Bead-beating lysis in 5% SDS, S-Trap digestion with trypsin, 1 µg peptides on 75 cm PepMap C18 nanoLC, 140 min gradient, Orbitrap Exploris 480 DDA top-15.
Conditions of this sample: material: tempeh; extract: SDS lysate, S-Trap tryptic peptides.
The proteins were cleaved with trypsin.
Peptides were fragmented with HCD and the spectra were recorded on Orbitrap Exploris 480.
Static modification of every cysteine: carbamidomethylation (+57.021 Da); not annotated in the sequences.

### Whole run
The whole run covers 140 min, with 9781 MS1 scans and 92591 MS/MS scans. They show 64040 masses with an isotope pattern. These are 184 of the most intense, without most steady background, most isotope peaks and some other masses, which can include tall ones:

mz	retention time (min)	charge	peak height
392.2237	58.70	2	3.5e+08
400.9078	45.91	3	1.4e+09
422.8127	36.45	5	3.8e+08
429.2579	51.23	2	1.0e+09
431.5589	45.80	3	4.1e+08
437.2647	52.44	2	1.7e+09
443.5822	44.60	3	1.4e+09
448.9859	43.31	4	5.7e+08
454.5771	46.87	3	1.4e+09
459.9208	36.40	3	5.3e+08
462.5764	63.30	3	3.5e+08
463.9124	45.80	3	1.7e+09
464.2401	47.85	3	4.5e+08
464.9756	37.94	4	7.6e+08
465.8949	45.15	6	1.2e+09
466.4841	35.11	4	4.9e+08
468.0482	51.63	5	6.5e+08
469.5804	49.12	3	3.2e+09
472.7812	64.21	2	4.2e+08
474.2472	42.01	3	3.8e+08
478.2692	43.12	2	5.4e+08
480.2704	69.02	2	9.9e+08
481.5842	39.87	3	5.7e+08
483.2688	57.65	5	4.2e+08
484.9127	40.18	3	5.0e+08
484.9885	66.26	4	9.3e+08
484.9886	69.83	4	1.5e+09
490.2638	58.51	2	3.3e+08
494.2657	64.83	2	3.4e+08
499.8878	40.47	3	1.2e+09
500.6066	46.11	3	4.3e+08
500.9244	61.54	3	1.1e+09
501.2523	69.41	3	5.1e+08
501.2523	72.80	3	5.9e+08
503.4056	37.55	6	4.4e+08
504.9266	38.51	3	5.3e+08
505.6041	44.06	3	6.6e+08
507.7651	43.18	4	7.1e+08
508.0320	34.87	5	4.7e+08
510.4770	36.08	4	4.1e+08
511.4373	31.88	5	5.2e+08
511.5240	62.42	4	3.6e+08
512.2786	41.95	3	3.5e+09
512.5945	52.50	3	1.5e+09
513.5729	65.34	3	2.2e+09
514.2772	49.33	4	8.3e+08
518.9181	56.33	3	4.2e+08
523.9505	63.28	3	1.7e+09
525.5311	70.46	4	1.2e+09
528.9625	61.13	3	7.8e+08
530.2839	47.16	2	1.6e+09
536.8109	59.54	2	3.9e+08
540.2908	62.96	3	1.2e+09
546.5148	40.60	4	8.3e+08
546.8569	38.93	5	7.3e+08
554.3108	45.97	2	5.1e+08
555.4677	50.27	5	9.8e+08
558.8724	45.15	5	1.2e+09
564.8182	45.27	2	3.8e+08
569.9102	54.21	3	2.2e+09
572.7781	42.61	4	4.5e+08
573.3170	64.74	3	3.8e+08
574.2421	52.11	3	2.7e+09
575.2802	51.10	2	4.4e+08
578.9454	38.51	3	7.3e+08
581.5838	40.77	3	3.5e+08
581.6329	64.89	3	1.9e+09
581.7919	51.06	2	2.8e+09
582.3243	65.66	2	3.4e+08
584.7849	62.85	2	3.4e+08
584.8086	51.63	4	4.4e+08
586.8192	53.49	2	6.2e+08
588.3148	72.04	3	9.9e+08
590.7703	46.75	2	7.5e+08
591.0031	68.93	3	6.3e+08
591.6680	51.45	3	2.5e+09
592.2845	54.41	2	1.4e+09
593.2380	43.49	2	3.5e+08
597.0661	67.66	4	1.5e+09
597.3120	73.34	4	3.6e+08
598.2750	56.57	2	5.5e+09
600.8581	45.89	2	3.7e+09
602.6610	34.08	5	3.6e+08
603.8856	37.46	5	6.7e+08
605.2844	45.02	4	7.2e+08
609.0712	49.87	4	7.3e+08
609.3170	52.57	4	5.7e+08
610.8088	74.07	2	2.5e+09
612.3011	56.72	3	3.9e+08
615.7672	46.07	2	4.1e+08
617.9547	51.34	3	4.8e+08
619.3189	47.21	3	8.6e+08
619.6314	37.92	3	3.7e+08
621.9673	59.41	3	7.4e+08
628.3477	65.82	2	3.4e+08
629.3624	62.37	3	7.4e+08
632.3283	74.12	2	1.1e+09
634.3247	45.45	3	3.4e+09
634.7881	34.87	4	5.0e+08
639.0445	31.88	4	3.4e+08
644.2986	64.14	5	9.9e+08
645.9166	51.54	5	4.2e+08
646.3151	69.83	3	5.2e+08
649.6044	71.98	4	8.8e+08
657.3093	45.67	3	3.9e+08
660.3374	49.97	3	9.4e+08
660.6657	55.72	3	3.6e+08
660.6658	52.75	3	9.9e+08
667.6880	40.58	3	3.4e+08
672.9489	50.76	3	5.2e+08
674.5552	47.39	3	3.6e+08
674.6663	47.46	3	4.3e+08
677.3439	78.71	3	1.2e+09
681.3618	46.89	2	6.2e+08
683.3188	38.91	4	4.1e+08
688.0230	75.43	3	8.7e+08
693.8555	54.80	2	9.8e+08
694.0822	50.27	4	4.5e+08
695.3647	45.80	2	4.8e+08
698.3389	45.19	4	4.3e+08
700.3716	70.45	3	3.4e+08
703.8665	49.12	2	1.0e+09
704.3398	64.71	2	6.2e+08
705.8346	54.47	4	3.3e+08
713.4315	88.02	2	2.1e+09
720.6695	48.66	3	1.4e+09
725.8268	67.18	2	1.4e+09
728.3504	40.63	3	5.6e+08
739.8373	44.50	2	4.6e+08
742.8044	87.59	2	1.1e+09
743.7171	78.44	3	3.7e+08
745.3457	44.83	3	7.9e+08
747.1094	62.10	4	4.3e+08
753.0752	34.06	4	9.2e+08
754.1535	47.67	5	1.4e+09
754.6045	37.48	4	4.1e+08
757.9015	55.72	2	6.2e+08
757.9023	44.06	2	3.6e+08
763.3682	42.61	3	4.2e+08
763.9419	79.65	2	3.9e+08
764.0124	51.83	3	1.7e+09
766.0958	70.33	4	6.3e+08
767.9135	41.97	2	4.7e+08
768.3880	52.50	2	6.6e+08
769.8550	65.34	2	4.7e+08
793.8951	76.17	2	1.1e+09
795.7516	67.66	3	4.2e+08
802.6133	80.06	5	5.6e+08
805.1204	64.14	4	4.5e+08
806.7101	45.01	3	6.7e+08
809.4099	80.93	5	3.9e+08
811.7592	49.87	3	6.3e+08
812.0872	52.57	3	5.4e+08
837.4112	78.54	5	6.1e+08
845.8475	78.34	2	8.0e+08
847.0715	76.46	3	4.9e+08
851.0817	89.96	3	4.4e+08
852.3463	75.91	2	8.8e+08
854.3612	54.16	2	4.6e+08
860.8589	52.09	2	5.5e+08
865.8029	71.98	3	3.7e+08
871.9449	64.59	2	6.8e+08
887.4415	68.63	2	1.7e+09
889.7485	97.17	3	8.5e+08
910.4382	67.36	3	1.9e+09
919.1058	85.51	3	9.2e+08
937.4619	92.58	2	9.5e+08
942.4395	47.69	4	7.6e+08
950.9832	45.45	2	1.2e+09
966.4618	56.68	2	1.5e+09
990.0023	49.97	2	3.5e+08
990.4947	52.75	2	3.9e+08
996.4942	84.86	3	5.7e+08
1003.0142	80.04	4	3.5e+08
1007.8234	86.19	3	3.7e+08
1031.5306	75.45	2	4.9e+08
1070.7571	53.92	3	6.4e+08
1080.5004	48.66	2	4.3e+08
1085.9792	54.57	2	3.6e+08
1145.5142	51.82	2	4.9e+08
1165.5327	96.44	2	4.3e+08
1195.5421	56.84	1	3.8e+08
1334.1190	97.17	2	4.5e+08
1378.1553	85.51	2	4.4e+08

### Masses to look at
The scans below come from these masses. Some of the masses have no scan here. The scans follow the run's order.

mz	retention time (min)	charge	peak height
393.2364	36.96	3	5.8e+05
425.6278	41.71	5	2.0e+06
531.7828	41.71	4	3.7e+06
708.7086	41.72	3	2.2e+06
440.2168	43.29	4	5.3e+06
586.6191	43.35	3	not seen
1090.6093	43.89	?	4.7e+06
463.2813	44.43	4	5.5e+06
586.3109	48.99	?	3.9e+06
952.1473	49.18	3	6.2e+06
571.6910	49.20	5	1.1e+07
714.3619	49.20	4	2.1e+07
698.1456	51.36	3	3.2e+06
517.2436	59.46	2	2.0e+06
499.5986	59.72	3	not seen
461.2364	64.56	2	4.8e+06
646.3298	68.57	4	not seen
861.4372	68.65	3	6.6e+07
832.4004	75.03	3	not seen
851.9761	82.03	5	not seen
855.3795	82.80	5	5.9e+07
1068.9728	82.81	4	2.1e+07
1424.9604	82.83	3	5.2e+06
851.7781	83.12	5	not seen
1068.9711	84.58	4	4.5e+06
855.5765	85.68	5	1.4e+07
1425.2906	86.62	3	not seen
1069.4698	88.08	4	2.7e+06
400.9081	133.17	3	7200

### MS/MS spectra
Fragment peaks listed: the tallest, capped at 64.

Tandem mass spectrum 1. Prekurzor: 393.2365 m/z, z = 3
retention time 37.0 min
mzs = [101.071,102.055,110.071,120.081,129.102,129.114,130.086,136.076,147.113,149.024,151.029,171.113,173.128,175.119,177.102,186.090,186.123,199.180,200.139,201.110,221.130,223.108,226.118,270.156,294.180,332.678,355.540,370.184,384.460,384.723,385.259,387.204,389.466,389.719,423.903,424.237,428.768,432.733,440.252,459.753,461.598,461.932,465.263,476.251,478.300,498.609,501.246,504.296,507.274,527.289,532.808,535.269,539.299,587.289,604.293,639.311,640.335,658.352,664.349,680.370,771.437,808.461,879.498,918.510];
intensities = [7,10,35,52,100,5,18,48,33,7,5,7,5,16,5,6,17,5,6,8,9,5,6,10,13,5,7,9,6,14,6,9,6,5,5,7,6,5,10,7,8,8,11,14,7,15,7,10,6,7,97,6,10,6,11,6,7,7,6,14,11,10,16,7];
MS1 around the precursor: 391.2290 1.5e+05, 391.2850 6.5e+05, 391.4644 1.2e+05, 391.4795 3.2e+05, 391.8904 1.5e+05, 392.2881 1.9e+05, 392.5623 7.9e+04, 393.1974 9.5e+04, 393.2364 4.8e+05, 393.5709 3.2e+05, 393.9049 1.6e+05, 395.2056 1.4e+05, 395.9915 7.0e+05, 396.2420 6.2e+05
Ions assigned: 120.081 is F immonium | 129.102 is y1-H2O | 130.086 is y1-NH3 | 147.113 is y1 | 171.113 is b2 | 294.180 is y2 | 355.540 is y10^3 | 385.259 is GKAK internal | 440.252 is y8^2 | 478.300 is y4 | 504.296 is y9^2 | 532.808 is y10^2 | 680.370 is y6 | 771.437 is b8 | 808.461 is y7 | 879.498 is y8
Proposed peptide: IGKAKSDALFK [high]

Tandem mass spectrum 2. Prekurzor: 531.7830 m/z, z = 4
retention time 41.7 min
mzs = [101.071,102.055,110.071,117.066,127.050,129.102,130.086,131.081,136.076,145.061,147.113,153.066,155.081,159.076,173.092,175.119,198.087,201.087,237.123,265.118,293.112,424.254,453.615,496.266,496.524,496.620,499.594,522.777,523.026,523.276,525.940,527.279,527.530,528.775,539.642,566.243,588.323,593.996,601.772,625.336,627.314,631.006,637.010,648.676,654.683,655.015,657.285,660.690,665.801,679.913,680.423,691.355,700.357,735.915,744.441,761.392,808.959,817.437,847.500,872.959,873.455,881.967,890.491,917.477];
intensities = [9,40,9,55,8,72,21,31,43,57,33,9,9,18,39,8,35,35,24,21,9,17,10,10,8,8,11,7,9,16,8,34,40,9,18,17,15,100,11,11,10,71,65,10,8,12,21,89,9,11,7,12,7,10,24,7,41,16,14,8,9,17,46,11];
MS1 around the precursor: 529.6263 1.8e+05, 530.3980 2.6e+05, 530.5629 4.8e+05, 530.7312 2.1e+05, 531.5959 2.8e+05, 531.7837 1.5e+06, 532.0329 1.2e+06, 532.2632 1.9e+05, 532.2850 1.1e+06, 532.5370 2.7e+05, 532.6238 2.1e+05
Ions assigned: 101.071 is Q immonium | 102.055 is E immonium | 117.066 is a2 | 127.050 is b2-H2O | 129.102 is y1-H2O | 130.086 is y1-NH3 | 131.081 is SA-CO internal | 136.076 is Y immonium | 145.061 is b2 | 147.113 is y1 | 159.076 is SA internal | 173.092 is AE-CO internal | 198.087 is b3-H2O | 201.087 is AE internal | 265.118 is EY-CO internal | 293.112 is EY internal | 424.254 is y7^2 | 453.615 is y11^3 | 527.279 is p-H2O^4 | 527.530 is p-NH3^4 | 539.642 is y13^3 | 593.996 is y14^3 | 637.010 is y15^3 | 660.690 is y16^3 | 679.913 is y11^2 | 744.441 is y12^2 | 808.959 is y13^2 | 847.500 is y7 | 890.491 is y14^2
Proposed peptide: GSAEYEELRKNPQKAYLK [fairly high]

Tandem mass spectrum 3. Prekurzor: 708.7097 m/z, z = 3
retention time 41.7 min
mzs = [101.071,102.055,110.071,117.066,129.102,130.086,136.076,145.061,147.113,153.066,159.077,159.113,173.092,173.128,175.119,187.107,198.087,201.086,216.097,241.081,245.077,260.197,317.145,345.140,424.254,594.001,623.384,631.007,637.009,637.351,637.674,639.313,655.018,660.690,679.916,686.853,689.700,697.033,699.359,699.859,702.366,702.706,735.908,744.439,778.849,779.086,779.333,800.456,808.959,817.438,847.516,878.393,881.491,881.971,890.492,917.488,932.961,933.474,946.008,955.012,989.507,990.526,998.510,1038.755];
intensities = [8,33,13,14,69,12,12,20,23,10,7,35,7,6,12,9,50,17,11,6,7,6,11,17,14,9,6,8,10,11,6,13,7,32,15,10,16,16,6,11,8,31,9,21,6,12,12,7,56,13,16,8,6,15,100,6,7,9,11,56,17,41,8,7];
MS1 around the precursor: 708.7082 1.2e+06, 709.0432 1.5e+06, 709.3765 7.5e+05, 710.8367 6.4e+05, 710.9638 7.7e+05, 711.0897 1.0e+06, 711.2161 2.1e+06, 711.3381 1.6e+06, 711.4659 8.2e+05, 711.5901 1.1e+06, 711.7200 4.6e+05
Same neutral mass as scan 2, at another charge and at about the same time. The peaks in common include that scan's y1, y7^2, y11^2, y12^2, y13^2, y14^2, y15^3 and y16^3.
Ions assigned: 101.071 is Q immonium | 102.055 is E immonium | 117.066 is a2 | 129.102 is y1-H2O | 130.086 is y1-NH3 | 136.076 is Y immonium | 145.061 is b2 | 147.113 is y1 | 159.077 is SA internal | 173.092 is AE-CO internal | 198.087 is b3-H2O | 201.086 is AE internal | 216.097 is b3 | 260.197 is y2 | 317.145 is a4 | 345.140 is b4 | 424.254 is y7^2 | 637.009 is y15^3 | 639.313 is b11^2 | 660.690 is y16^3 | 679.916 is y11^2 | 689.700 is y17^3 | 702.706 is p-H2O^3 | 744.439 is y12^2 | 808.959 is y13^2 | 881.491 is y14-H2O^2 | 881.971 is y14-NH3^2 | 890.492 is y14^2 | 932.961 is b16^2 | 946.008 is y15-H2O^2 | 955.012 is y15^2 | 989.507 is b17^2 | 990.526 is y16^2
Proposed peptide: GSAEYEELRKNPQKAYLK [high]

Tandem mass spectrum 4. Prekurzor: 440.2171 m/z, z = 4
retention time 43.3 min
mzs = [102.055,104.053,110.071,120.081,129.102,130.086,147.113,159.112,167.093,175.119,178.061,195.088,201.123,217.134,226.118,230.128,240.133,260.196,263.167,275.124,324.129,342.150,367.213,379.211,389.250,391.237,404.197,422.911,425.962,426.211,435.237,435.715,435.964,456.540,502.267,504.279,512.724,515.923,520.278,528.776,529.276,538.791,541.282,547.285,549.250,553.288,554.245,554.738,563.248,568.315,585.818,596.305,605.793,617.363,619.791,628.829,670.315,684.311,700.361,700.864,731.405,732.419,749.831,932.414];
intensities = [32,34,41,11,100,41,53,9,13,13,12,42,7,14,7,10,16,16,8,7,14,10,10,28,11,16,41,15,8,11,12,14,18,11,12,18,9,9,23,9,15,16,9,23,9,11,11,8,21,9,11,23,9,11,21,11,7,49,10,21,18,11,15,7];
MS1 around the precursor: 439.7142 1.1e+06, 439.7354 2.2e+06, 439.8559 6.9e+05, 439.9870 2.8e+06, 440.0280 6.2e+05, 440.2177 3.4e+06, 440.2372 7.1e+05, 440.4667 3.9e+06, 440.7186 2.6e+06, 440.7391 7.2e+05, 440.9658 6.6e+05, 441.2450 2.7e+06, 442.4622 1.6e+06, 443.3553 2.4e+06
Ions assigned: 102.055 is E immonium | 104.053 is M immonium | 110.071 is H immonium | 129.102 is y1-H2O | 130.086 is y1-NH3 | 147.113 is y1 | 167.093 is a2 | 195.088 is b2 | 260.196 is y2 | 275.124 is b5-H2O^2 | 324.129 is b3 | 342.150 is b9^3 | 391.237 is y3 | 425.962 is y14^4 | 426.211 is y14^4 13C | 435.715 is p-H2O^4 | 435.964 is p-NH3^4 | 456.540 is b12^3 | 502.267 is y4-H2O | 512.724 is b9^2 | 520.278 is y4 | 538.791 is y9^2 | 554.245 is b10-H2O^2 | 554.738 is b10-NH3^2 | 563.248 is b10^2 | 596.305 is y10^2 | 619.791 is b11^2 | 684.311 is b12^2 | 749.831 is b13^2
Proposed peptide: GHEDKDARDTLEMIK [high]
Likely co-fragmented peptide: VEKTELSTHNIDTIR, charge 4, m/z 439.74; its peaks: 175.119 is y1 | 389.250 is y3 | 504.279 is y4 | 617.363 is y5 | 731.405 is y6

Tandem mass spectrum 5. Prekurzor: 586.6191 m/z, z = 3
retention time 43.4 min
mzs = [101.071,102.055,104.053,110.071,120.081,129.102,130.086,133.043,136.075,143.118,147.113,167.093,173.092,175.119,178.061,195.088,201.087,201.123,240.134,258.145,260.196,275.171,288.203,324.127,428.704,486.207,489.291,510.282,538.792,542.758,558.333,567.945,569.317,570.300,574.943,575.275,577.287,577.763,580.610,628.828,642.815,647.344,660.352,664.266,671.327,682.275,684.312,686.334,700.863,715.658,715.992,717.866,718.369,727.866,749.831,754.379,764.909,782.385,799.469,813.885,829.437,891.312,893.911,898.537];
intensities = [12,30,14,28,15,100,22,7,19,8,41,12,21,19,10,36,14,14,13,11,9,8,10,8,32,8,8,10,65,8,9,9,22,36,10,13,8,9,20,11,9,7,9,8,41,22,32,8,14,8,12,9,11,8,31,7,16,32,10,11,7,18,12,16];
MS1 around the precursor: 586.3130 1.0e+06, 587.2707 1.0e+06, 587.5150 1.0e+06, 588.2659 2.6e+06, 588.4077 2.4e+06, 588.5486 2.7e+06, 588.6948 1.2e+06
Same neutral mass as scan 4, in a different charge state and at about the same time. Shared peaks include scan 4's b2, b3, b12^2, b13^2, y1, y2 and y9^2.
Ions assigned: 102.055 is E immonium | 104.053 is M immonium | 110.071 is H immonium | 129.102 is y1-H2O | 130.086 is y1-NH3 | 147.113 is y1 | 167.093 is a2 | 195.088 is b2 | 260.196 is y2 | 324.127 is b3 | 538.792 is y9^2 | 660.352 is y11^2 | 664.266 is b6-H2O | 682.275 is b6 | 684.312 is b12^2 | 717.866 is y12^2 | 718.369 is y12^2 13C | 749.831 is b13^2 | 782.385 is y13^2
Proposed peptide: GHEDKDARDTLEMIK [high]

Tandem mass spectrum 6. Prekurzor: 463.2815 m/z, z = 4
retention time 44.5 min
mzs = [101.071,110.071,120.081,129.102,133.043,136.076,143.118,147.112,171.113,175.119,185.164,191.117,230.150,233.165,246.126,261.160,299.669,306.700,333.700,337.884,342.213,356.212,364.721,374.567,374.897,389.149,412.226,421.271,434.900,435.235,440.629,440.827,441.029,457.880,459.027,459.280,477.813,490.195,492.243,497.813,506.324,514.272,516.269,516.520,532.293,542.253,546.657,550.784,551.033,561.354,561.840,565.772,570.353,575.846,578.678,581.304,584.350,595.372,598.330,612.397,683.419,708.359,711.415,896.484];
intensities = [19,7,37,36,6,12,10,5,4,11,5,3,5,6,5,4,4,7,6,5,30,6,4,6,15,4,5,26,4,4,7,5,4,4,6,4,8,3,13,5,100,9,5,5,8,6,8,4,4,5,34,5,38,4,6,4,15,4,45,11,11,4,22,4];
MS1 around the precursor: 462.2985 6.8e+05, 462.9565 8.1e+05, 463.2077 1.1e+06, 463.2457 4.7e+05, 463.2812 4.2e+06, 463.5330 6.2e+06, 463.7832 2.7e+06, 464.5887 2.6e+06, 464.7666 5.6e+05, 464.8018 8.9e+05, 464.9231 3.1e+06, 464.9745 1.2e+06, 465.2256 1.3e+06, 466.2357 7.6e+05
Ions assigned: 101.071 is Q immonium | 143.118 is GI-CO internal | 171.113 is GI internal | 175.119 is y1 | 185.164 is a2 | 230.150 is TK internal | 299.669 is b5^2 | 306.700 is y5^2 | 337.884 is y9^3 | 356.212 is b6^2 | 421.271 is y7^2 | 459.027 is p-NH3^4 | 459.280 is p-NH3^4 13C | 477.813 is y8^2 | 497.813 is y9-NH3^2 | 506.324 is y9^2 | 546.657 is y14^3 | 561.354 is y10-H2O^2 | 561.840 is y10-NH3^2 | 570.353 is y10^2 | 581.304 is b5-NH3 | 584.350 is y15^3 | 595.372 is y5-NH3 | 598.330 is b5 | 612.397 is y5 | 683.419 is a6 | 711.415 is b6
Proposed peptide: VLRDNIQGITKPAIRR [high]

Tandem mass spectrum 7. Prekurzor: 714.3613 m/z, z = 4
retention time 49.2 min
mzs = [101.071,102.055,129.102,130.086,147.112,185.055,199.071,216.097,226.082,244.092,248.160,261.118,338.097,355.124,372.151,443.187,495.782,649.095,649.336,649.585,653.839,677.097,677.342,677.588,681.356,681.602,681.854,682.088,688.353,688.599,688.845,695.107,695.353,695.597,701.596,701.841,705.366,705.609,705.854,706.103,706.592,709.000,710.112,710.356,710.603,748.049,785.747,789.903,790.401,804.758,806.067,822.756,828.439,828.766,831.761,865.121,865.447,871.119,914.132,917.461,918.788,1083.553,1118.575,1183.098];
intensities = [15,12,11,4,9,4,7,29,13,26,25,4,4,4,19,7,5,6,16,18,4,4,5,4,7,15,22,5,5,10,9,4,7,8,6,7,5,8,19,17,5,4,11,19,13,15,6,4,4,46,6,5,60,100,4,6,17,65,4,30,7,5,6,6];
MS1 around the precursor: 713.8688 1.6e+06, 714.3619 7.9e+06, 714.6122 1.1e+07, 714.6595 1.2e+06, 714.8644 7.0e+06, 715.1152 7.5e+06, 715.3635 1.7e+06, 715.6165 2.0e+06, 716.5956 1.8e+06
Ions assigned: 101.071 is Q immonium | 102.055 is E immonium | 129.102 is y1-H2O | 130.086 is y1-NH3 | 147.112 is y1 | 216.097 is a2 | 226.082 is b2-H2O | 244.092 is b2 | 248.160 is y2 | 355.124 is b3-NH3 | 372.151 is b3 | 443.187 is b4 | 495.782 is y9^2 | 681.854 is y13^2 | 710.112 is p-NH3^4 | 748.049 is y21^3 | 785.747 is y22^3 | 789.903 is y15^2 | 790.401 is y15^2 13C | 804.758 is y23^3 | 828.439 is y24^3 | 828.766 is y24^3 13C | 871.119 is y25^3 | 914.132 is y26^3
Proposed peptide: NEQAGLVGHRDVTDVTGDRGVTVTETK [fairly high]

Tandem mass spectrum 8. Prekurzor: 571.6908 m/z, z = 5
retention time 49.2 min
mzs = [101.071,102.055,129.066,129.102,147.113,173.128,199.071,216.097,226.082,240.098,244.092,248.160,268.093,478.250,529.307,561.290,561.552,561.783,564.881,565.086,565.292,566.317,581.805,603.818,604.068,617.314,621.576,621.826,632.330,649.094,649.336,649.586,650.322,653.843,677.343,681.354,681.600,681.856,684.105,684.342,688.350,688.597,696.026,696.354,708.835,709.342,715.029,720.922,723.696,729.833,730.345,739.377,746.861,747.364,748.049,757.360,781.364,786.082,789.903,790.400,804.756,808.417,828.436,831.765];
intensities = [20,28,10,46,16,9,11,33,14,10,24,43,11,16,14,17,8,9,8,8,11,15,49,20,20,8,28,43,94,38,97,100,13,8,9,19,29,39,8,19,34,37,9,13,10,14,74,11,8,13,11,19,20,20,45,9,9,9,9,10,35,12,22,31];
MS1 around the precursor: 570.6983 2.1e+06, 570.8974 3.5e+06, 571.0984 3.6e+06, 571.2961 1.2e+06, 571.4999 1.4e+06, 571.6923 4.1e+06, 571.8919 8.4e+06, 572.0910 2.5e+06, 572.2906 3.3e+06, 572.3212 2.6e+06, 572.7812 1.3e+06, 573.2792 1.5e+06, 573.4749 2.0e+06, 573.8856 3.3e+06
The same neutral mass as scan 7, in a different charge state and at about the same time. Shared peaks include scan 7's b2, y1, y2, y15^2, y21^3, y23^3 and y24^3.
Ions assigned: 101.071 is Q immonium | 102.055 is E immonium | 129.102 is y1-H2O | 147.113 is y1 | 216.097 is a2 | 226.082 is b2-H2O | 244.092 is b2 | 248.160 is y2 | 478.250 is y4 | 581.805 is y11^2 | 632.330 is y12^2 | 696.026 is y19^3 | 696.354 is y19^3 13C | 715.029 is y20^3 | 739.377 is y14^2 | 746.861 is b14^2 | 747.364 is b14^2 13C | 748.049 is y21^3 | 789.903 is y15^2 | 790.400 is y15^2 13C | 804.756 is y23^3 | 828.436 is y24^3
Proposed peptide: NEQAGLVGHRDVTDVTGDRGVTVTETK [high]

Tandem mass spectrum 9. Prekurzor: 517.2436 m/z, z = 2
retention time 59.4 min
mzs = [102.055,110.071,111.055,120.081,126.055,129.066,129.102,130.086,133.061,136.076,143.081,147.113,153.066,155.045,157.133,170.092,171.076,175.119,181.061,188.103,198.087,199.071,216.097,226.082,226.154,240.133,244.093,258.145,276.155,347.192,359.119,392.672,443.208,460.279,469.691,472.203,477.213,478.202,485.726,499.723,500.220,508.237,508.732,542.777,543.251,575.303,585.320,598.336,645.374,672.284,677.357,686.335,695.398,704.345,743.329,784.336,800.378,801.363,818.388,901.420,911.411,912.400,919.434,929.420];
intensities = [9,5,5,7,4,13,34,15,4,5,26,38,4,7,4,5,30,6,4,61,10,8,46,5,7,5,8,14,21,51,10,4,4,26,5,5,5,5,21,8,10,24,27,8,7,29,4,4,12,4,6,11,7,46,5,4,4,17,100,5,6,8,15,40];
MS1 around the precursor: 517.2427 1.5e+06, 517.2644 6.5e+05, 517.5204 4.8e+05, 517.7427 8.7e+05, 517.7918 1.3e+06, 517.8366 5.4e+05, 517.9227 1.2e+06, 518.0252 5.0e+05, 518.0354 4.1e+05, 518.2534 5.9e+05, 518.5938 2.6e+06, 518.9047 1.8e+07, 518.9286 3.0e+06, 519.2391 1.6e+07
Ions assigned: 102.055 is E immonium | 129.102 is y1-H2O | 130.086 is y1-NH3 | 147.113 is y1 | 188.103 is a2 | 198.087 is b2-H2O | 199.071 is b2-NH3 | 216.097 is b2 | 226.082 is NE-H2O internal | 244.093 is NE internal | 258.145 is y2-H2O | 276.155 is y2 | 347.192 is y3 | 359.119 is NED internal | 460.279 is y4 | 472.203 is NEDI internal | 508.237 is p-H2O^2 | 508.732 is p-NH3^2 | 575.303 is y5 | 686.335 is y6-H2O | 704.345 is y6 | 800.378 is y7-H2O | 801.363 is y7-NH3 | 818.388 is y7 | 901.420 is y8-H2O | 919.434 is y8
Proposed peptide: NTNEDIAEK [high]

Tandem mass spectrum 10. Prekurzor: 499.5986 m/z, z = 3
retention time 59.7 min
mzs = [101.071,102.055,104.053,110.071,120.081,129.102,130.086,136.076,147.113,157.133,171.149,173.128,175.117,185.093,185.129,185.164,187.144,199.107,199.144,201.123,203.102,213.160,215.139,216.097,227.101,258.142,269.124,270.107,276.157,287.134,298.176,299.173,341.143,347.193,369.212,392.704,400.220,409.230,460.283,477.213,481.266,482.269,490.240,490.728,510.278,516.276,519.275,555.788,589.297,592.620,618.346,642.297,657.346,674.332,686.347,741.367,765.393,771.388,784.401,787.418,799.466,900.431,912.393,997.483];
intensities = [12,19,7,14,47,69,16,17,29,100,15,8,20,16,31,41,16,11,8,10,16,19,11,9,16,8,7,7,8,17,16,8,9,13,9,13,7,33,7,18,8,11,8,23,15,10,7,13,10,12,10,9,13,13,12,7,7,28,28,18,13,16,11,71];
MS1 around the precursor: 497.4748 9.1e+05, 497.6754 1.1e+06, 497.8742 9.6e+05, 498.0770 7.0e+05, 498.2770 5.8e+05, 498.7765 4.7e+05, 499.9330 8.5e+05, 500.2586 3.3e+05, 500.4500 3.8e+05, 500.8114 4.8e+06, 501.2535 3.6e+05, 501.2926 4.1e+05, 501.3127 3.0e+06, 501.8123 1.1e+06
Ions assigned: 102.055 is E immonium | 110.071 is H immonium | 120.081 is F immonium | 157.133 is a2 | 175.117 is y1 | 185.129 is b2 | 341.143 is PEN internal | 369.212 is b4-H2O | 409.230 is y3 | 490.240 is y8-H2O^2 | 490.728 is y8-NH3^2 | 510.278 is y4 | 555.788 is y9^2 | 657.346 is y5 | 771.388 is y6 | 900.431 is y7 | 997.483 is y8
Proposed peptide: AITTIPENFTPHR [high]

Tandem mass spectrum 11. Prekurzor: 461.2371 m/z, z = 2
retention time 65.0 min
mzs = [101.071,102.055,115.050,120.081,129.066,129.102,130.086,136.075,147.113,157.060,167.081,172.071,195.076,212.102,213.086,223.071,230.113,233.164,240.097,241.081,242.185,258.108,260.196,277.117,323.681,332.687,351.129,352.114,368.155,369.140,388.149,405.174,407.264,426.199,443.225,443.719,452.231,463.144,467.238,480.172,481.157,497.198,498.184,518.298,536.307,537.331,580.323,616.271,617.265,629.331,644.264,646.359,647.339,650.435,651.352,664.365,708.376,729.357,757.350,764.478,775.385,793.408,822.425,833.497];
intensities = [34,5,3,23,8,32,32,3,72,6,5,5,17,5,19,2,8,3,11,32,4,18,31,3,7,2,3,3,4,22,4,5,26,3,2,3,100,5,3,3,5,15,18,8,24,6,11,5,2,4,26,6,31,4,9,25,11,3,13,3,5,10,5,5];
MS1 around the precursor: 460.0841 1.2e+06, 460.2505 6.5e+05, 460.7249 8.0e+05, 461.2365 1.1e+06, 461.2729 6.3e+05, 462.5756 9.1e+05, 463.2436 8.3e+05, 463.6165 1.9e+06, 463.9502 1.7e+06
Ions assigned: 101.071 is a1 | 102.055 is E immonium | 120.081 is F immonium | 129.102 is y1-H2O | 130.086 is y1-NH3 | 147.113 is y1 | 230.113 is a2 | 240.097 is b2-H2O | 241.081 is b2-NH3 | 242.185 is y2-H2O | 258.108 is b2 | 260.196 is y2 | 277.117 is EF internal | 323.681 is y5-H2O^2 | 332.687 is y5^2 | 368.155 is b3-H2O | 369.140 is b3-NH3 | 405.174 is QEF internal | 407.264 is y3 | 452.231 is p-H2O^2 | 497.198 is b4-H2O | 498.184 is b4-NH3 | 518.298 is y4-H2O | 536.307 is y4 | 644.264 is b5-H2O | 646.359 is y5-H2O | 647.339 is y5-NH3 | 664.365 is y5 | 757.350 is b6-H2O | 793.408 is y6
Proposed peptide: QEQEFLK [high]

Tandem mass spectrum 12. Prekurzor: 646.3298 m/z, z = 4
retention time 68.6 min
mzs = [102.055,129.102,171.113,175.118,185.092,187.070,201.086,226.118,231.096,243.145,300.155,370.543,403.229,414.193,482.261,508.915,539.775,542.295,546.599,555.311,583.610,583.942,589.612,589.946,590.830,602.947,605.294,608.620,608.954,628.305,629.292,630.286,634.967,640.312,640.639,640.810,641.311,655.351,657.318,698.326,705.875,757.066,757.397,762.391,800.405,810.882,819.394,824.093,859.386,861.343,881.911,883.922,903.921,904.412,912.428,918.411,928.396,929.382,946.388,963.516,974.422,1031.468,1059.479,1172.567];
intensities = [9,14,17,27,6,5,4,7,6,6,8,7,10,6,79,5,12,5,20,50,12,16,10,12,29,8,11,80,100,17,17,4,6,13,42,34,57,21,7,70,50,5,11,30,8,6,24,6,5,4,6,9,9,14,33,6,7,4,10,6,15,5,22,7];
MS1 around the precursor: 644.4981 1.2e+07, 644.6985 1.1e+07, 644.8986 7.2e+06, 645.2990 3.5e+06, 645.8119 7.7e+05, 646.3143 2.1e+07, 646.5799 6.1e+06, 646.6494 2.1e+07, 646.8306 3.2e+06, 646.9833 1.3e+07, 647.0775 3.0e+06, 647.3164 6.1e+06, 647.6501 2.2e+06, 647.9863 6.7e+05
Ions assigned: 102.055 is E immonium | 175.118 is y1 | 185.092 is b2 | 370.543 is y10^3 | 555.311 is y10^2 | 590.830 is y11^2 | 628.305 is b11-H2O^2 | 655.351 is y12^2 | 705.875 is y13^2 | 757.066 is y20^3 | 757.397 is y20^3 13C | 946.388 is b8 | 1059.479 is b9 | 1172.567 is b10
Proposed peptide: (ac)-AAEMERESLITEAPNAPVTAQRR [fairly high]
Likely co-fragmented peptide: IGENKDAMDGWFRLER, charge 3, m/z 646.31; its peaks: 171.113 is b2 | 300.155 is b3 | 542.295 is b5 | 657.318 is b6 | 963.516 is y7 | 974.422 is b9

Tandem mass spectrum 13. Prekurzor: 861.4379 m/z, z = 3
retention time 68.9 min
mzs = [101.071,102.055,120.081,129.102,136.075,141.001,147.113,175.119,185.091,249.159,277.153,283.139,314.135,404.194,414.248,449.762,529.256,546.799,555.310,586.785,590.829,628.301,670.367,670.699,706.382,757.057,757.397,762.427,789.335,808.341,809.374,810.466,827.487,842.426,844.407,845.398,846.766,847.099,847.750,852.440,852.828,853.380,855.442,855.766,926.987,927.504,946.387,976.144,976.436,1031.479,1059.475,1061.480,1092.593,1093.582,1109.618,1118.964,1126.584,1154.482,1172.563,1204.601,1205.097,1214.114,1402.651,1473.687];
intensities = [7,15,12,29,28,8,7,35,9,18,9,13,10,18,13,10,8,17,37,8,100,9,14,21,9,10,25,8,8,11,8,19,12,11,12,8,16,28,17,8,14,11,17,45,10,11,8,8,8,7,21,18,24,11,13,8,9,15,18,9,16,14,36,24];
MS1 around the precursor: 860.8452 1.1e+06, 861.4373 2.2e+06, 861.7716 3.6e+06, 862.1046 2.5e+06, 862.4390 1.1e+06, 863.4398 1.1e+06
The same neutral mass as scan 12, in a different charge state and at about the same time. Shared peaks include that scan's b2, b8, b9, b10, y1, y10^2, y11^2 and y20^3.
Ions assigned: 101.071 is Q immonium | 102.055 is E immonium | 175.119 is y1 | 185.091 is b2 | 283.139 is APN internal | 314.135 is b3 | 414.248 is y7^2 | 449.762 is y8^2 | 546.799 is y10-NH3^2 | 555.310 is y10^2 | 586.785 is b10^2 | 590.829 is y11^2 | 628.301 is b11-H2O^2 | 757.057 is y20^3 | 757.397 is y20^3 13C | 762.427 is y14^2 | 810.466 is y7-NH3 | 827.487 is y7 | 855.442 is p-H2O^3 | 855.766 is p-NH3^3 | 926.987 is y17^2 | 946.387 is b8 | 1031.479 is a9 | 1059.475 is b9 | 1092.593 is y10-NH3 | 1109.618 is y10 | 1126.584 is y20-NH3^2 | 1172.563 is b10 | 1204.601 is b22^2 | 1205.097 is b22^2 13C | 1402.651 is b12 | 1473.687 is b13
Proposed peptide: (ac)-AAEMERESLITEAPNAPVTAQRR [high]

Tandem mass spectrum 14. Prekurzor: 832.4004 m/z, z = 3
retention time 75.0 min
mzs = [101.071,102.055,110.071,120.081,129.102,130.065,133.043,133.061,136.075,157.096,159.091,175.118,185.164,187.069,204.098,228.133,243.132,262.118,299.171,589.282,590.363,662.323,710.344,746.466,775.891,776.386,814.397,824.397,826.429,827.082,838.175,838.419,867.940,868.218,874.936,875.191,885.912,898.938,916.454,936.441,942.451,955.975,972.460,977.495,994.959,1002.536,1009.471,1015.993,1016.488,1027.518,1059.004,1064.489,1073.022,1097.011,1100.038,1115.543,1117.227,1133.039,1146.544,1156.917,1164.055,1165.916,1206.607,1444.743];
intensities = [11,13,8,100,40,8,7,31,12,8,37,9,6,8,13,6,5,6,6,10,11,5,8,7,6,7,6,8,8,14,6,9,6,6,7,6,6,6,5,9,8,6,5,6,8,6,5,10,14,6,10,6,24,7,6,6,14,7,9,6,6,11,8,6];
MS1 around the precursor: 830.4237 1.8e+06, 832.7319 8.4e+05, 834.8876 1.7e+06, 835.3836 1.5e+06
Ions assigned: 110.071 is H immonium | 120.081 is F immonium | 129.102 is a2 | 133.043 is C(cam) immonium | 133.061 is y1 | 157.096 is b2 | 187.069 is y2-NH3 | 204.098 is y2 | 262.118 is FN internal | 885.912 is b17^2 | 916.454 is b9 | 942.451 is b18^2 | 1015.993 is b19^2 | 1016.488 is b19^2 13C | 1064.489 is b20-NH3^2 | 1073.022 is b20^2 | 1146.544 is b21^2
Proposed peptide: VGFSTSSLHSHGVKCADLFNFAN [fairly high]

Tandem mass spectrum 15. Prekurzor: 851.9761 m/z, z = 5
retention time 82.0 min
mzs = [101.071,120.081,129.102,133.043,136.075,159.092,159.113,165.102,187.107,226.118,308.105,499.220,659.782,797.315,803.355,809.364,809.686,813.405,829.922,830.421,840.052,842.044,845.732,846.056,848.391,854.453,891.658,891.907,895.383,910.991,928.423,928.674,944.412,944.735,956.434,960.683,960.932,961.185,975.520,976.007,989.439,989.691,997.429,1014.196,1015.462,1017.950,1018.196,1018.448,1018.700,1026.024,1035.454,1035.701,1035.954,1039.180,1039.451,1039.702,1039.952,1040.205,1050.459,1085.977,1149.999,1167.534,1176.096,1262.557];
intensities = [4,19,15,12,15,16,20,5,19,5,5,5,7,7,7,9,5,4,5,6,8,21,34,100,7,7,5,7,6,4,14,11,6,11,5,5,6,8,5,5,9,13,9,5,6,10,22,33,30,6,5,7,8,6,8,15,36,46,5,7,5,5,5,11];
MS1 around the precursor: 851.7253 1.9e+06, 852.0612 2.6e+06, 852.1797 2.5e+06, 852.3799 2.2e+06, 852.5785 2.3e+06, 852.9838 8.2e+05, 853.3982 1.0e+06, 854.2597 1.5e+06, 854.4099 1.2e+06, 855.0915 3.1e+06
Ions assigned: 101.071 is Q immonium | 120.081 is F immonium | 133.043 is C(cam) immonium | 136.075 is Y immonium | 159.113 is a2 | 187.107 is b2 | 499.220 is y9-H2O^2 | 797.315 is y7-H2O | 928.423 is y8 | 997.429 is y9-H2O | 1015.462 is y9 | 1050.459 is y19-H2O^2 | 1085.977 is y20-H2O^2 | 1149.999 is y21-H2O^2 | 1167.534 is y11-H2O | 1262.557 is y23-H2O^2
Proposed peptide: VSDDEFN(-nh3)NYKLVFCPQQAEDDKCGDIGISIDHDDGTR [very low]; or VSDDEFNN(-nh3)YKLVFCPQQAEDDKCGDIGISIDHDDGTR [very low]; or VSDDEFNNYKLVFCPQQ(-nh3)AEDDKCGDIGISIDHDDGTR [very low]; or VSDDEFNNYKLVFCPQ(-nh3)QAEDDKCGDIGISIDHDDGTR [very low]
These differ only in where the modification sits.

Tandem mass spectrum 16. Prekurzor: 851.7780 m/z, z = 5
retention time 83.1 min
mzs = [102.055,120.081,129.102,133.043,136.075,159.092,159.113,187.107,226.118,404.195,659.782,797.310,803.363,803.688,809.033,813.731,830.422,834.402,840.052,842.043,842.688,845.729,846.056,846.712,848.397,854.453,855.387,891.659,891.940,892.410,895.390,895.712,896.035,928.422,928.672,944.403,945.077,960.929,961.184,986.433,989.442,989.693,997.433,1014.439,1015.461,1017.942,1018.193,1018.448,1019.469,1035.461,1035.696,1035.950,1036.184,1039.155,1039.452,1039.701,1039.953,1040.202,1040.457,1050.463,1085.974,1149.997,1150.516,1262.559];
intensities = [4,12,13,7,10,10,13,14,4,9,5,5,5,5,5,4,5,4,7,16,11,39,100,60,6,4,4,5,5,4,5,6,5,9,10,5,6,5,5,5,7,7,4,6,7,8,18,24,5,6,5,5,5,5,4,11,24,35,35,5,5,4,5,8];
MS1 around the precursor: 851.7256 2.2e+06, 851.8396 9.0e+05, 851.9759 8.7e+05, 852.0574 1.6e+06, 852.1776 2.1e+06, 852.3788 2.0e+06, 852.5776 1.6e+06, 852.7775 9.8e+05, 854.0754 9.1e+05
Ions assigned: none
Proposed peptide: no peptide assigned

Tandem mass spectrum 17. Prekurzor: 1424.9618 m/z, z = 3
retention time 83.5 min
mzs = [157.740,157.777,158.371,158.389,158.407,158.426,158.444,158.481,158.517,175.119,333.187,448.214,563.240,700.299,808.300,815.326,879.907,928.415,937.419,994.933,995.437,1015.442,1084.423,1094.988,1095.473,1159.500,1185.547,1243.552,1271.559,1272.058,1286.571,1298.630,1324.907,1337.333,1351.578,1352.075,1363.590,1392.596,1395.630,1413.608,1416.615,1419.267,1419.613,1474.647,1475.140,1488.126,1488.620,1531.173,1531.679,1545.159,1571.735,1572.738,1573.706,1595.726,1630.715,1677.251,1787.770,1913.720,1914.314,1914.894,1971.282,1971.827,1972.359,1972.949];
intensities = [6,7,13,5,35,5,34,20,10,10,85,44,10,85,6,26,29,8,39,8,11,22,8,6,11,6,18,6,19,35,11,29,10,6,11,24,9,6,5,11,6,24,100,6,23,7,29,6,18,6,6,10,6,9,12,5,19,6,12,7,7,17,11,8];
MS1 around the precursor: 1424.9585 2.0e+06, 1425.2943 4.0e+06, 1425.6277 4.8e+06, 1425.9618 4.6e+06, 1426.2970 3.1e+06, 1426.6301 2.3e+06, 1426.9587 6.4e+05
Ions assigned: 175.119 is y1 | 333.187 is y3 | 448.214 is y4 | 563.240 is y5 | 700.299 is y6 | 815.326 is y7 | 879.907 is y16^2 | 928.415 is y8 | 937.419 is y17^2 | 994.933 is y18^2 | 995.437 is y18^2 13C | 1015.442 is y9 | 1084.423 is b9 | 1185.547 is y11 | 1271.559 is y23^2 | 1272.058 is y23^2 13C | 1298.630 is y12 | 1351.578 is y24^2 | 1352.075 is y24^2 13C | 1474.647 is y26^2 | 1488.126 is b25^2 | 1531.173 is y27^2 | 1531.679 is y27^2 13C | 1571.735 is b13 | 1572.738 is b13 13C | 1630.715 is y15 | 1971.827 is y18-NH3
Proposed peptide: VSDDEFNNYKLVFCPQQAEDDKCGDIGISIDHDDGTR [high]

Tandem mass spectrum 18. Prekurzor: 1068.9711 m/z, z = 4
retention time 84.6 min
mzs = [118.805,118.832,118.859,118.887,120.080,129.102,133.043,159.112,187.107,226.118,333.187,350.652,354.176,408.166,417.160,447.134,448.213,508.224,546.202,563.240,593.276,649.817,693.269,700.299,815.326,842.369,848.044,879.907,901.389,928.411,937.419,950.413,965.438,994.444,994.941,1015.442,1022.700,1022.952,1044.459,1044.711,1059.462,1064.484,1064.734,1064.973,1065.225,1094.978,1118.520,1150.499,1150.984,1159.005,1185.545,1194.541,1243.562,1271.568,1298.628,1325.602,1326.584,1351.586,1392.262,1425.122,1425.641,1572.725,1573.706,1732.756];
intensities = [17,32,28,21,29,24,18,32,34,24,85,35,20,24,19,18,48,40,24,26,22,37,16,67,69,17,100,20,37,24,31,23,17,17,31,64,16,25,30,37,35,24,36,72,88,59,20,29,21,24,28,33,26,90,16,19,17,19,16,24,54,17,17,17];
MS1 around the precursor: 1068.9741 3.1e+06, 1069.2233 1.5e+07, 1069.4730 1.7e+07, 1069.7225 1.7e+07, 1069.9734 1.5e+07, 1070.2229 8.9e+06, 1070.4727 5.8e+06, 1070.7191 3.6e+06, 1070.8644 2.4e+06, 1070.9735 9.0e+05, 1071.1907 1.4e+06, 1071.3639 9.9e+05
The same neutral mass as scan 17, in a different charge state. Shared peaks include that scan's y9, y11, y12, y16^2, y17^2, y18^2, y23^2 and y24^2.
Ions assigned: 120.080 is F immonium | 133.043 is C(cam) immonium | 159.112 is a2 | 187.107 is b2 | 226.118 is PQ internal | 333.187 is y3 | 350.652 is y6^2 | 354.176 is PQQ internal | 408.166 is y7^2 | 417.160 is b4 | 447.134 is SDDE internal | 448.213 is y4 | 508.224 is y9^2 | 546.202 is b5 | 563.240 is y5 | 593.276 is y11^2 | 649.817 is y12^2 | 693.269 is b6 | 700.299 is y6 | 815.326 is y7 | 848.044 is y23^3 | 879.907 is y16^2 | 901.389 is y24^3 | 928.411 is y8 | 937.419 is y17^2 | 950.413 is y25^3 | 994.941 is y18^2 | 1015.442 is y9 | 1059.462 is y19^2 | 1094.978 is y20^2 | 1150.499 is y21-NH3^2 | 1159.005 is y21^2 | 1185.545 is y11 | 1271.568 is y23^2 | 1298.628 is y12 | 1325.602 is b11 | 1351.586 is y24^2
Proposed peptide: VSDDEFNNYKLVFCPQQAEDDKCGDIGISIDHDDGTR [high]

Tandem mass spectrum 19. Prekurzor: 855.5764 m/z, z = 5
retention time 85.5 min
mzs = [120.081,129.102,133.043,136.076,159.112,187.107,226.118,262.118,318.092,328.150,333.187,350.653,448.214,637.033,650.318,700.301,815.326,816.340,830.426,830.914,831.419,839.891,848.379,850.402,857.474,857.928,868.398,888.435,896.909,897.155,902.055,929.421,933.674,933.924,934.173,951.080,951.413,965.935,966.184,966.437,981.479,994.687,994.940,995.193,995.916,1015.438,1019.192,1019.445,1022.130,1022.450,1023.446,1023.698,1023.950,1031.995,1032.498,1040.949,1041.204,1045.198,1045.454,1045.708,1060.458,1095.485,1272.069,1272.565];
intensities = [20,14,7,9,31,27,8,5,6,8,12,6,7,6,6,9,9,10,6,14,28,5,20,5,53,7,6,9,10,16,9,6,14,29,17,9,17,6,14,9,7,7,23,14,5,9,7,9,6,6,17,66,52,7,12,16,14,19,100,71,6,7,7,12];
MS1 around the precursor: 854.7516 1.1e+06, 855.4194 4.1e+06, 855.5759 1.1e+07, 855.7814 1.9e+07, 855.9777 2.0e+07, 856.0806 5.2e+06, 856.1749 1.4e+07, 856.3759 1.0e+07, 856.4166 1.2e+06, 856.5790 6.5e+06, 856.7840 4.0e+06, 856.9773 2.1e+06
Ions assigned: 120.081 is F immonium | 133.043 is C(cam) immonium | 136.076 is Y immonium | 159.112 is a2 | 187.107 is b2 | 333.187 is y3 | 350.653 is y6^2 | 448.214 is y4 | 700.301 is y6 | 815.326 is y7 | 994.940 is y18^2 | 1015.438 is y9
Proposed peptide: VSDDEFN(deam)NYKLVFCPQQAEDDKCGDIGISIDHDDGTR [very low]; or VSDDEFNN(deam)YKLVFCPQQAEDDKCGDIGISIDHDDGTR [very low]; or VSDDEFNNYKLVFCPQ(deam)QAEDDKCGDIGISIDHDDGTR [very low]; or VSDDEFNNYKLVFCPQQ(deam)AEDDKCGDIGISIDHDDGTR [very low]
These differ only in where the modification sits.

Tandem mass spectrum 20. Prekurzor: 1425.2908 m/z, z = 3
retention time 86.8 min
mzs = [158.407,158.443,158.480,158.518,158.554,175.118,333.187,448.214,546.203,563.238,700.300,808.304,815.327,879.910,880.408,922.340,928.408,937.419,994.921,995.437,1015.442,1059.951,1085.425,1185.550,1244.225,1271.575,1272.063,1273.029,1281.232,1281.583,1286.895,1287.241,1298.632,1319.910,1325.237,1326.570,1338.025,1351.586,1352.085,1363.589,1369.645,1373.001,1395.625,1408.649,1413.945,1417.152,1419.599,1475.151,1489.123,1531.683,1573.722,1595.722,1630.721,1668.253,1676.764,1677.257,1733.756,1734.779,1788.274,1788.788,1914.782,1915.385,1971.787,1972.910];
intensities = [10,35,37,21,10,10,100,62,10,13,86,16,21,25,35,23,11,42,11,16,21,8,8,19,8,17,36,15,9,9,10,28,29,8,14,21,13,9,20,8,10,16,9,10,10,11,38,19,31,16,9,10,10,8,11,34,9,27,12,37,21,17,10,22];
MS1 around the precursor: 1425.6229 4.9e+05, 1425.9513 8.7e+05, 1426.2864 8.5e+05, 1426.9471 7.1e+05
Against scan 17, this peptide measures about 0.99 Da heavier. Recurring here: scan 17's y11, y12, y15, y16^2, y17^2, y18^2, y23^2 and y24^2.
Ions assigned: 175.118 is y1 | 333.187 is y3 | 448.214 is y4 | 546.203 is b5 | 563.238 is y5 | 700.300 is y6 | 808.304 is b7 | 815.327 is y7 | 879.910 is y16^2 | 880.408 is y16^2 13C | 922.340 is b8 | 928.408 is y8 | 937.419 is y17^2 | 994.921 is y18^2 | 1015.442 is y9 | 1185.550 is y11 | 1271.575 is y23^2 | 1298.632 is y12 | 1326.570 is b11 | 1351.586 is y24^2 | 1352.085 is y24^2 13C | 1419.599 is p-NH3^3 | 1630.721 is y15 | 1668.253 is y29-NH3^2 | 1676.764 is y29^2 | 1677.257 is y29^2 13C
Proposed peptide: VSDDEFN(deam)NYKLVFCPQQAEDDKCGDIGISIDHDDGTR [low]; or VSDDEFNN(deam)YKLVFCPQQAEDDKCGDIGISIDHDDGTR [very low]; or VSDDEFNNYKLVFCPQ(deam)QAEDDKCGDIGISIDHDDGTR [very low]; or VSDDEFNNYKLVFCPQQ(deam)AEDDKCGDIGISIDHDDGTR [very low]
These differ only in where the modification sits.

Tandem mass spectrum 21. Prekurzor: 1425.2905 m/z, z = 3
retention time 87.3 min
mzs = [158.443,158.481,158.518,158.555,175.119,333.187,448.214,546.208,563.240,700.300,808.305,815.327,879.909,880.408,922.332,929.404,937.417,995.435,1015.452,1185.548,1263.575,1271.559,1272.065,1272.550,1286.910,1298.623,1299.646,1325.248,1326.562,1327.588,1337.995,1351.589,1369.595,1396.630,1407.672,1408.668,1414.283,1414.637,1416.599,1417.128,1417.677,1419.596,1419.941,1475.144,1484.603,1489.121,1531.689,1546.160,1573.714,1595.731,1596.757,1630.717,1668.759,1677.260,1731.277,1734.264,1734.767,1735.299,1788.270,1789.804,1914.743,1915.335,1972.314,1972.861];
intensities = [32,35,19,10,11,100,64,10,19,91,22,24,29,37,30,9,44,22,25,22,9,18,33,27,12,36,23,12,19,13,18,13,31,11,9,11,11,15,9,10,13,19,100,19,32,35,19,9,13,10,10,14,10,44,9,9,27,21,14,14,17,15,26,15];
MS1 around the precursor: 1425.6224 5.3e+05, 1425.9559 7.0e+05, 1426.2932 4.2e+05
Ions assigned: 175.119 is y1 | 333.187 is y3 | 448.214 is y4 | 546.208 is b5 | 563.240 is y5 | 700.300 is y6 | 815.327 is y7 | 879.909 is y16^2 | 880.408 is y16^2 13C | 937.417 is y17^2 | 1015.452 is y9 | 1185.548 is y11 | 1272.065 is y23^2 | 1298.623 is y12 | 1396.630 is y13-NH3 | 1416.599 is y25-H2O^2 | 1419.596 is p-NH3^3 | 1475.144 is y26^2 | 1531.689 is y27^2 | 1595.731 is y28^2 | 1630.717 is y15 | 1668.759 is y29-NH3^2 | 1677.260 is y29^2 | 1734.264 is y30^2 | 1734.767 is y30^2 13C
Proposed peptide: VSDDEFNNYKLVFCPQ(deam)QAEDDKCGDIGISIDHDDGTR [very low]; or VSDDEFNNYKLVFCPQQ(deam)AEDDKCGDIGISIDHDDGTR [very low]; or VSDDEFNN(deam)YKLVFCPQQAEDDKCGDIGISIDHDDGTR [very low]; or VSDDEFN(deam)NYKLVFCPQQAEDDKCGDIGISIDHDDGTR [very low]
These differ only in where the modification sits.

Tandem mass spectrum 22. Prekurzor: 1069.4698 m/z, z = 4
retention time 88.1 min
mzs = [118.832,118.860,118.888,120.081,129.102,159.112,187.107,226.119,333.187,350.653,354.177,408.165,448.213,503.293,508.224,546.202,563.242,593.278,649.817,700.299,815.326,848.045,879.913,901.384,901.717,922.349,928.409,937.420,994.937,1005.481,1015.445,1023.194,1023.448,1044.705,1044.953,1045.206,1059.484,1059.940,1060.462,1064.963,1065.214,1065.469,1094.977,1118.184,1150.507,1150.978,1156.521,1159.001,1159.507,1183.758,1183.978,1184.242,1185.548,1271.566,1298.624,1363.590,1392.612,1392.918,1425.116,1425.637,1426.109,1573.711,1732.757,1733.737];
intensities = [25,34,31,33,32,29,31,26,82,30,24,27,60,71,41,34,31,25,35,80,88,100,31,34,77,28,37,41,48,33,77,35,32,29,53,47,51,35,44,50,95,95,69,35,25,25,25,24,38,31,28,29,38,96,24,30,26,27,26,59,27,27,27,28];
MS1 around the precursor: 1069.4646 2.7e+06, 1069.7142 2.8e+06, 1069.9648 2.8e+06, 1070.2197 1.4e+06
Ions assigned: 120.081 is F immonium | 159.112 is a2 | 187.107 is b2 | 226.119 is PQ internal | 333.187 is y3 | 350.653 is y6^2 | 354.177 is PQQ internal | 408.165 is y7^2 | 448.213 is y4 | 508.224 is y9^2 | 546.202 is b5 | 563.242 is y5 | 593.278 is y11^2 | 649.817 is y12^2 | 700.299 is y6 | 815.326 is y7 | 848.045 is y23^3 | 879.913 is y16^2 | 901.384 is y24^3 | 901.717 is y24^3 13C | 922.349 is b8 | 928.409 is y8 | 937.420 is y17^2 | 994.937 is y18^2 | 1015.445 is y9 | 1064.963 is p-NH3^4 | 1065.214 is p-NH3^4 13C | 1065.469 is p-NH3^4 13C2 | 1094.977 is y20^2 | 1118.184 is y29^3 | 1150.507 is y21-NH3^2 | 1156.521 is y30^3 | 1159.001 is y21^2 | 1159.507 is y21^2 13C | 1185.548 is y11 | 1271.566 is y23^2 | 1298.624 is y12 | 1425.116 is y25^2 | 1425.637 is b12 | 1732.757 is b14
Proposed peptide: VSDDEFNN(deam)YKLVFCPQQAEDDKCGDIGISIDHDDGTR isolated at M+1 [fairly high]

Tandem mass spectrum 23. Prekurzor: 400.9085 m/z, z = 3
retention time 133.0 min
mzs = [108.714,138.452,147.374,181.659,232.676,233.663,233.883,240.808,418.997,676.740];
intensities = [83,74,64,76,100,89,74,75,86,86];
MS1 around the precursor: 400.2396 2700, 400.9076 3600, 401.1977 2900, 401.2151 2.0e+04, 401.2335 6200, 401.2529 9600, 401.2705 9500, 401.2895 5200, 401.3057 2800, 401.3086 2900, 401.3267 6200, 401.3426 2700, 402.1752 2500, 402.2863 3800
Ions assigned: 233.663 is b4^2
Proposed peptide: RLVPVQVDFK [low]

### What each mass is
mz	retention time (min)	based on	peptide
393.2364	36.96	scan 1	IGKAKSDALFK
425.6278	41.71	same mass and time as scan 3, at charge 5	GSAEYEELRKNPQKAYLK
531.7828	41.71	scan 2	GSAEYEELRKNPQKAYLK
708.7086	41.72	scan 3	GSAEYEELRKNPQKAYLK
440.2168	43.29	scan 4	GHEDKDARDTLEMIK
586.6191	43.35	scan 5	GHEDKDARDTLEMIK
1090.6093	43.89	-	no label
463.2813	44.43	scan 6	VLRDNIQGITKPAIRR
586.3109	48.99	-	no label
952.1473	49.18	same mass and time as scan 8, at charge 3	NEQAGLVGHRDVTDVTGDRGVTVTETK
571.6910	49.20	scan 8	NEQAGLVGHRDVTDVTGDRGVTVTETK
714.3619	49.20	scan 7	NEQAGLVGHRDVTDVTGDRGVTVTETK
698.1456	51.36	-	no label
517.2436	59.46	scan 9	NTNEDIAEK
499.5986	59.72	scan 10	AITTIPENFTPHR
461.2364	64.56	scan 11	QEQEFLK
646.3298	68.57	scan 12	(ac)-AAEMERESLITEAPNAPVTAQRR
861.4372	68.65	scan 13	(ac)-AAEMERESLITEAPNAPVTAQRR
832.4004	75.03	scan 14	VGFSTSSLHSHGVKCADLFNFAN
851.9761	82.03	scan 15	VSDDEFN(-nh3)NYKLVFCPQQAEDDKCGDIGISIDHDDGTR (only a guess)
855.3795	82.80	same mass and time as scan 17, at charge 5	VSDDEFNNYKLVFCPQQAEDDKCGDIGISIDHDDGTR
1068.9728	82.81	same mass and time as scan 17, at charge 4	VSDDEFNNYKLVFCPQQAEDDKCGDIGISIDHDDGTR
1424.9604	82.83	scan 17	VSDDEFNNYKLVFCPQQAEDDKCGDIGISIDHDDGTR
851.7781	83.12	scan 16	no label
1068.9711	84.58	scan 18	VSDDEFNNYKLVFCPQQAEDDKCGDIGISIDHDDGTR
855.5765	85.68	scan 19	VSDDEFN(deam)NYKLVFCPQQAEDDKCGDIGISIDHDDGTR (only a guess)
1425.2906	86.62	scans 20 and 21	VSDDEFN(deam)NYKLVFCPQQAEDDKCGDIGISIDHDDGTR (site uncertain)
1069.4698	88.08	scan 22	VSDDEFNN(deam)YKLVFCPQQAEDDKCGDIGISIDHDDGTR isolated at M+1
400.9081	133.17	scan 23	RLVPVQVDFK (uncertain)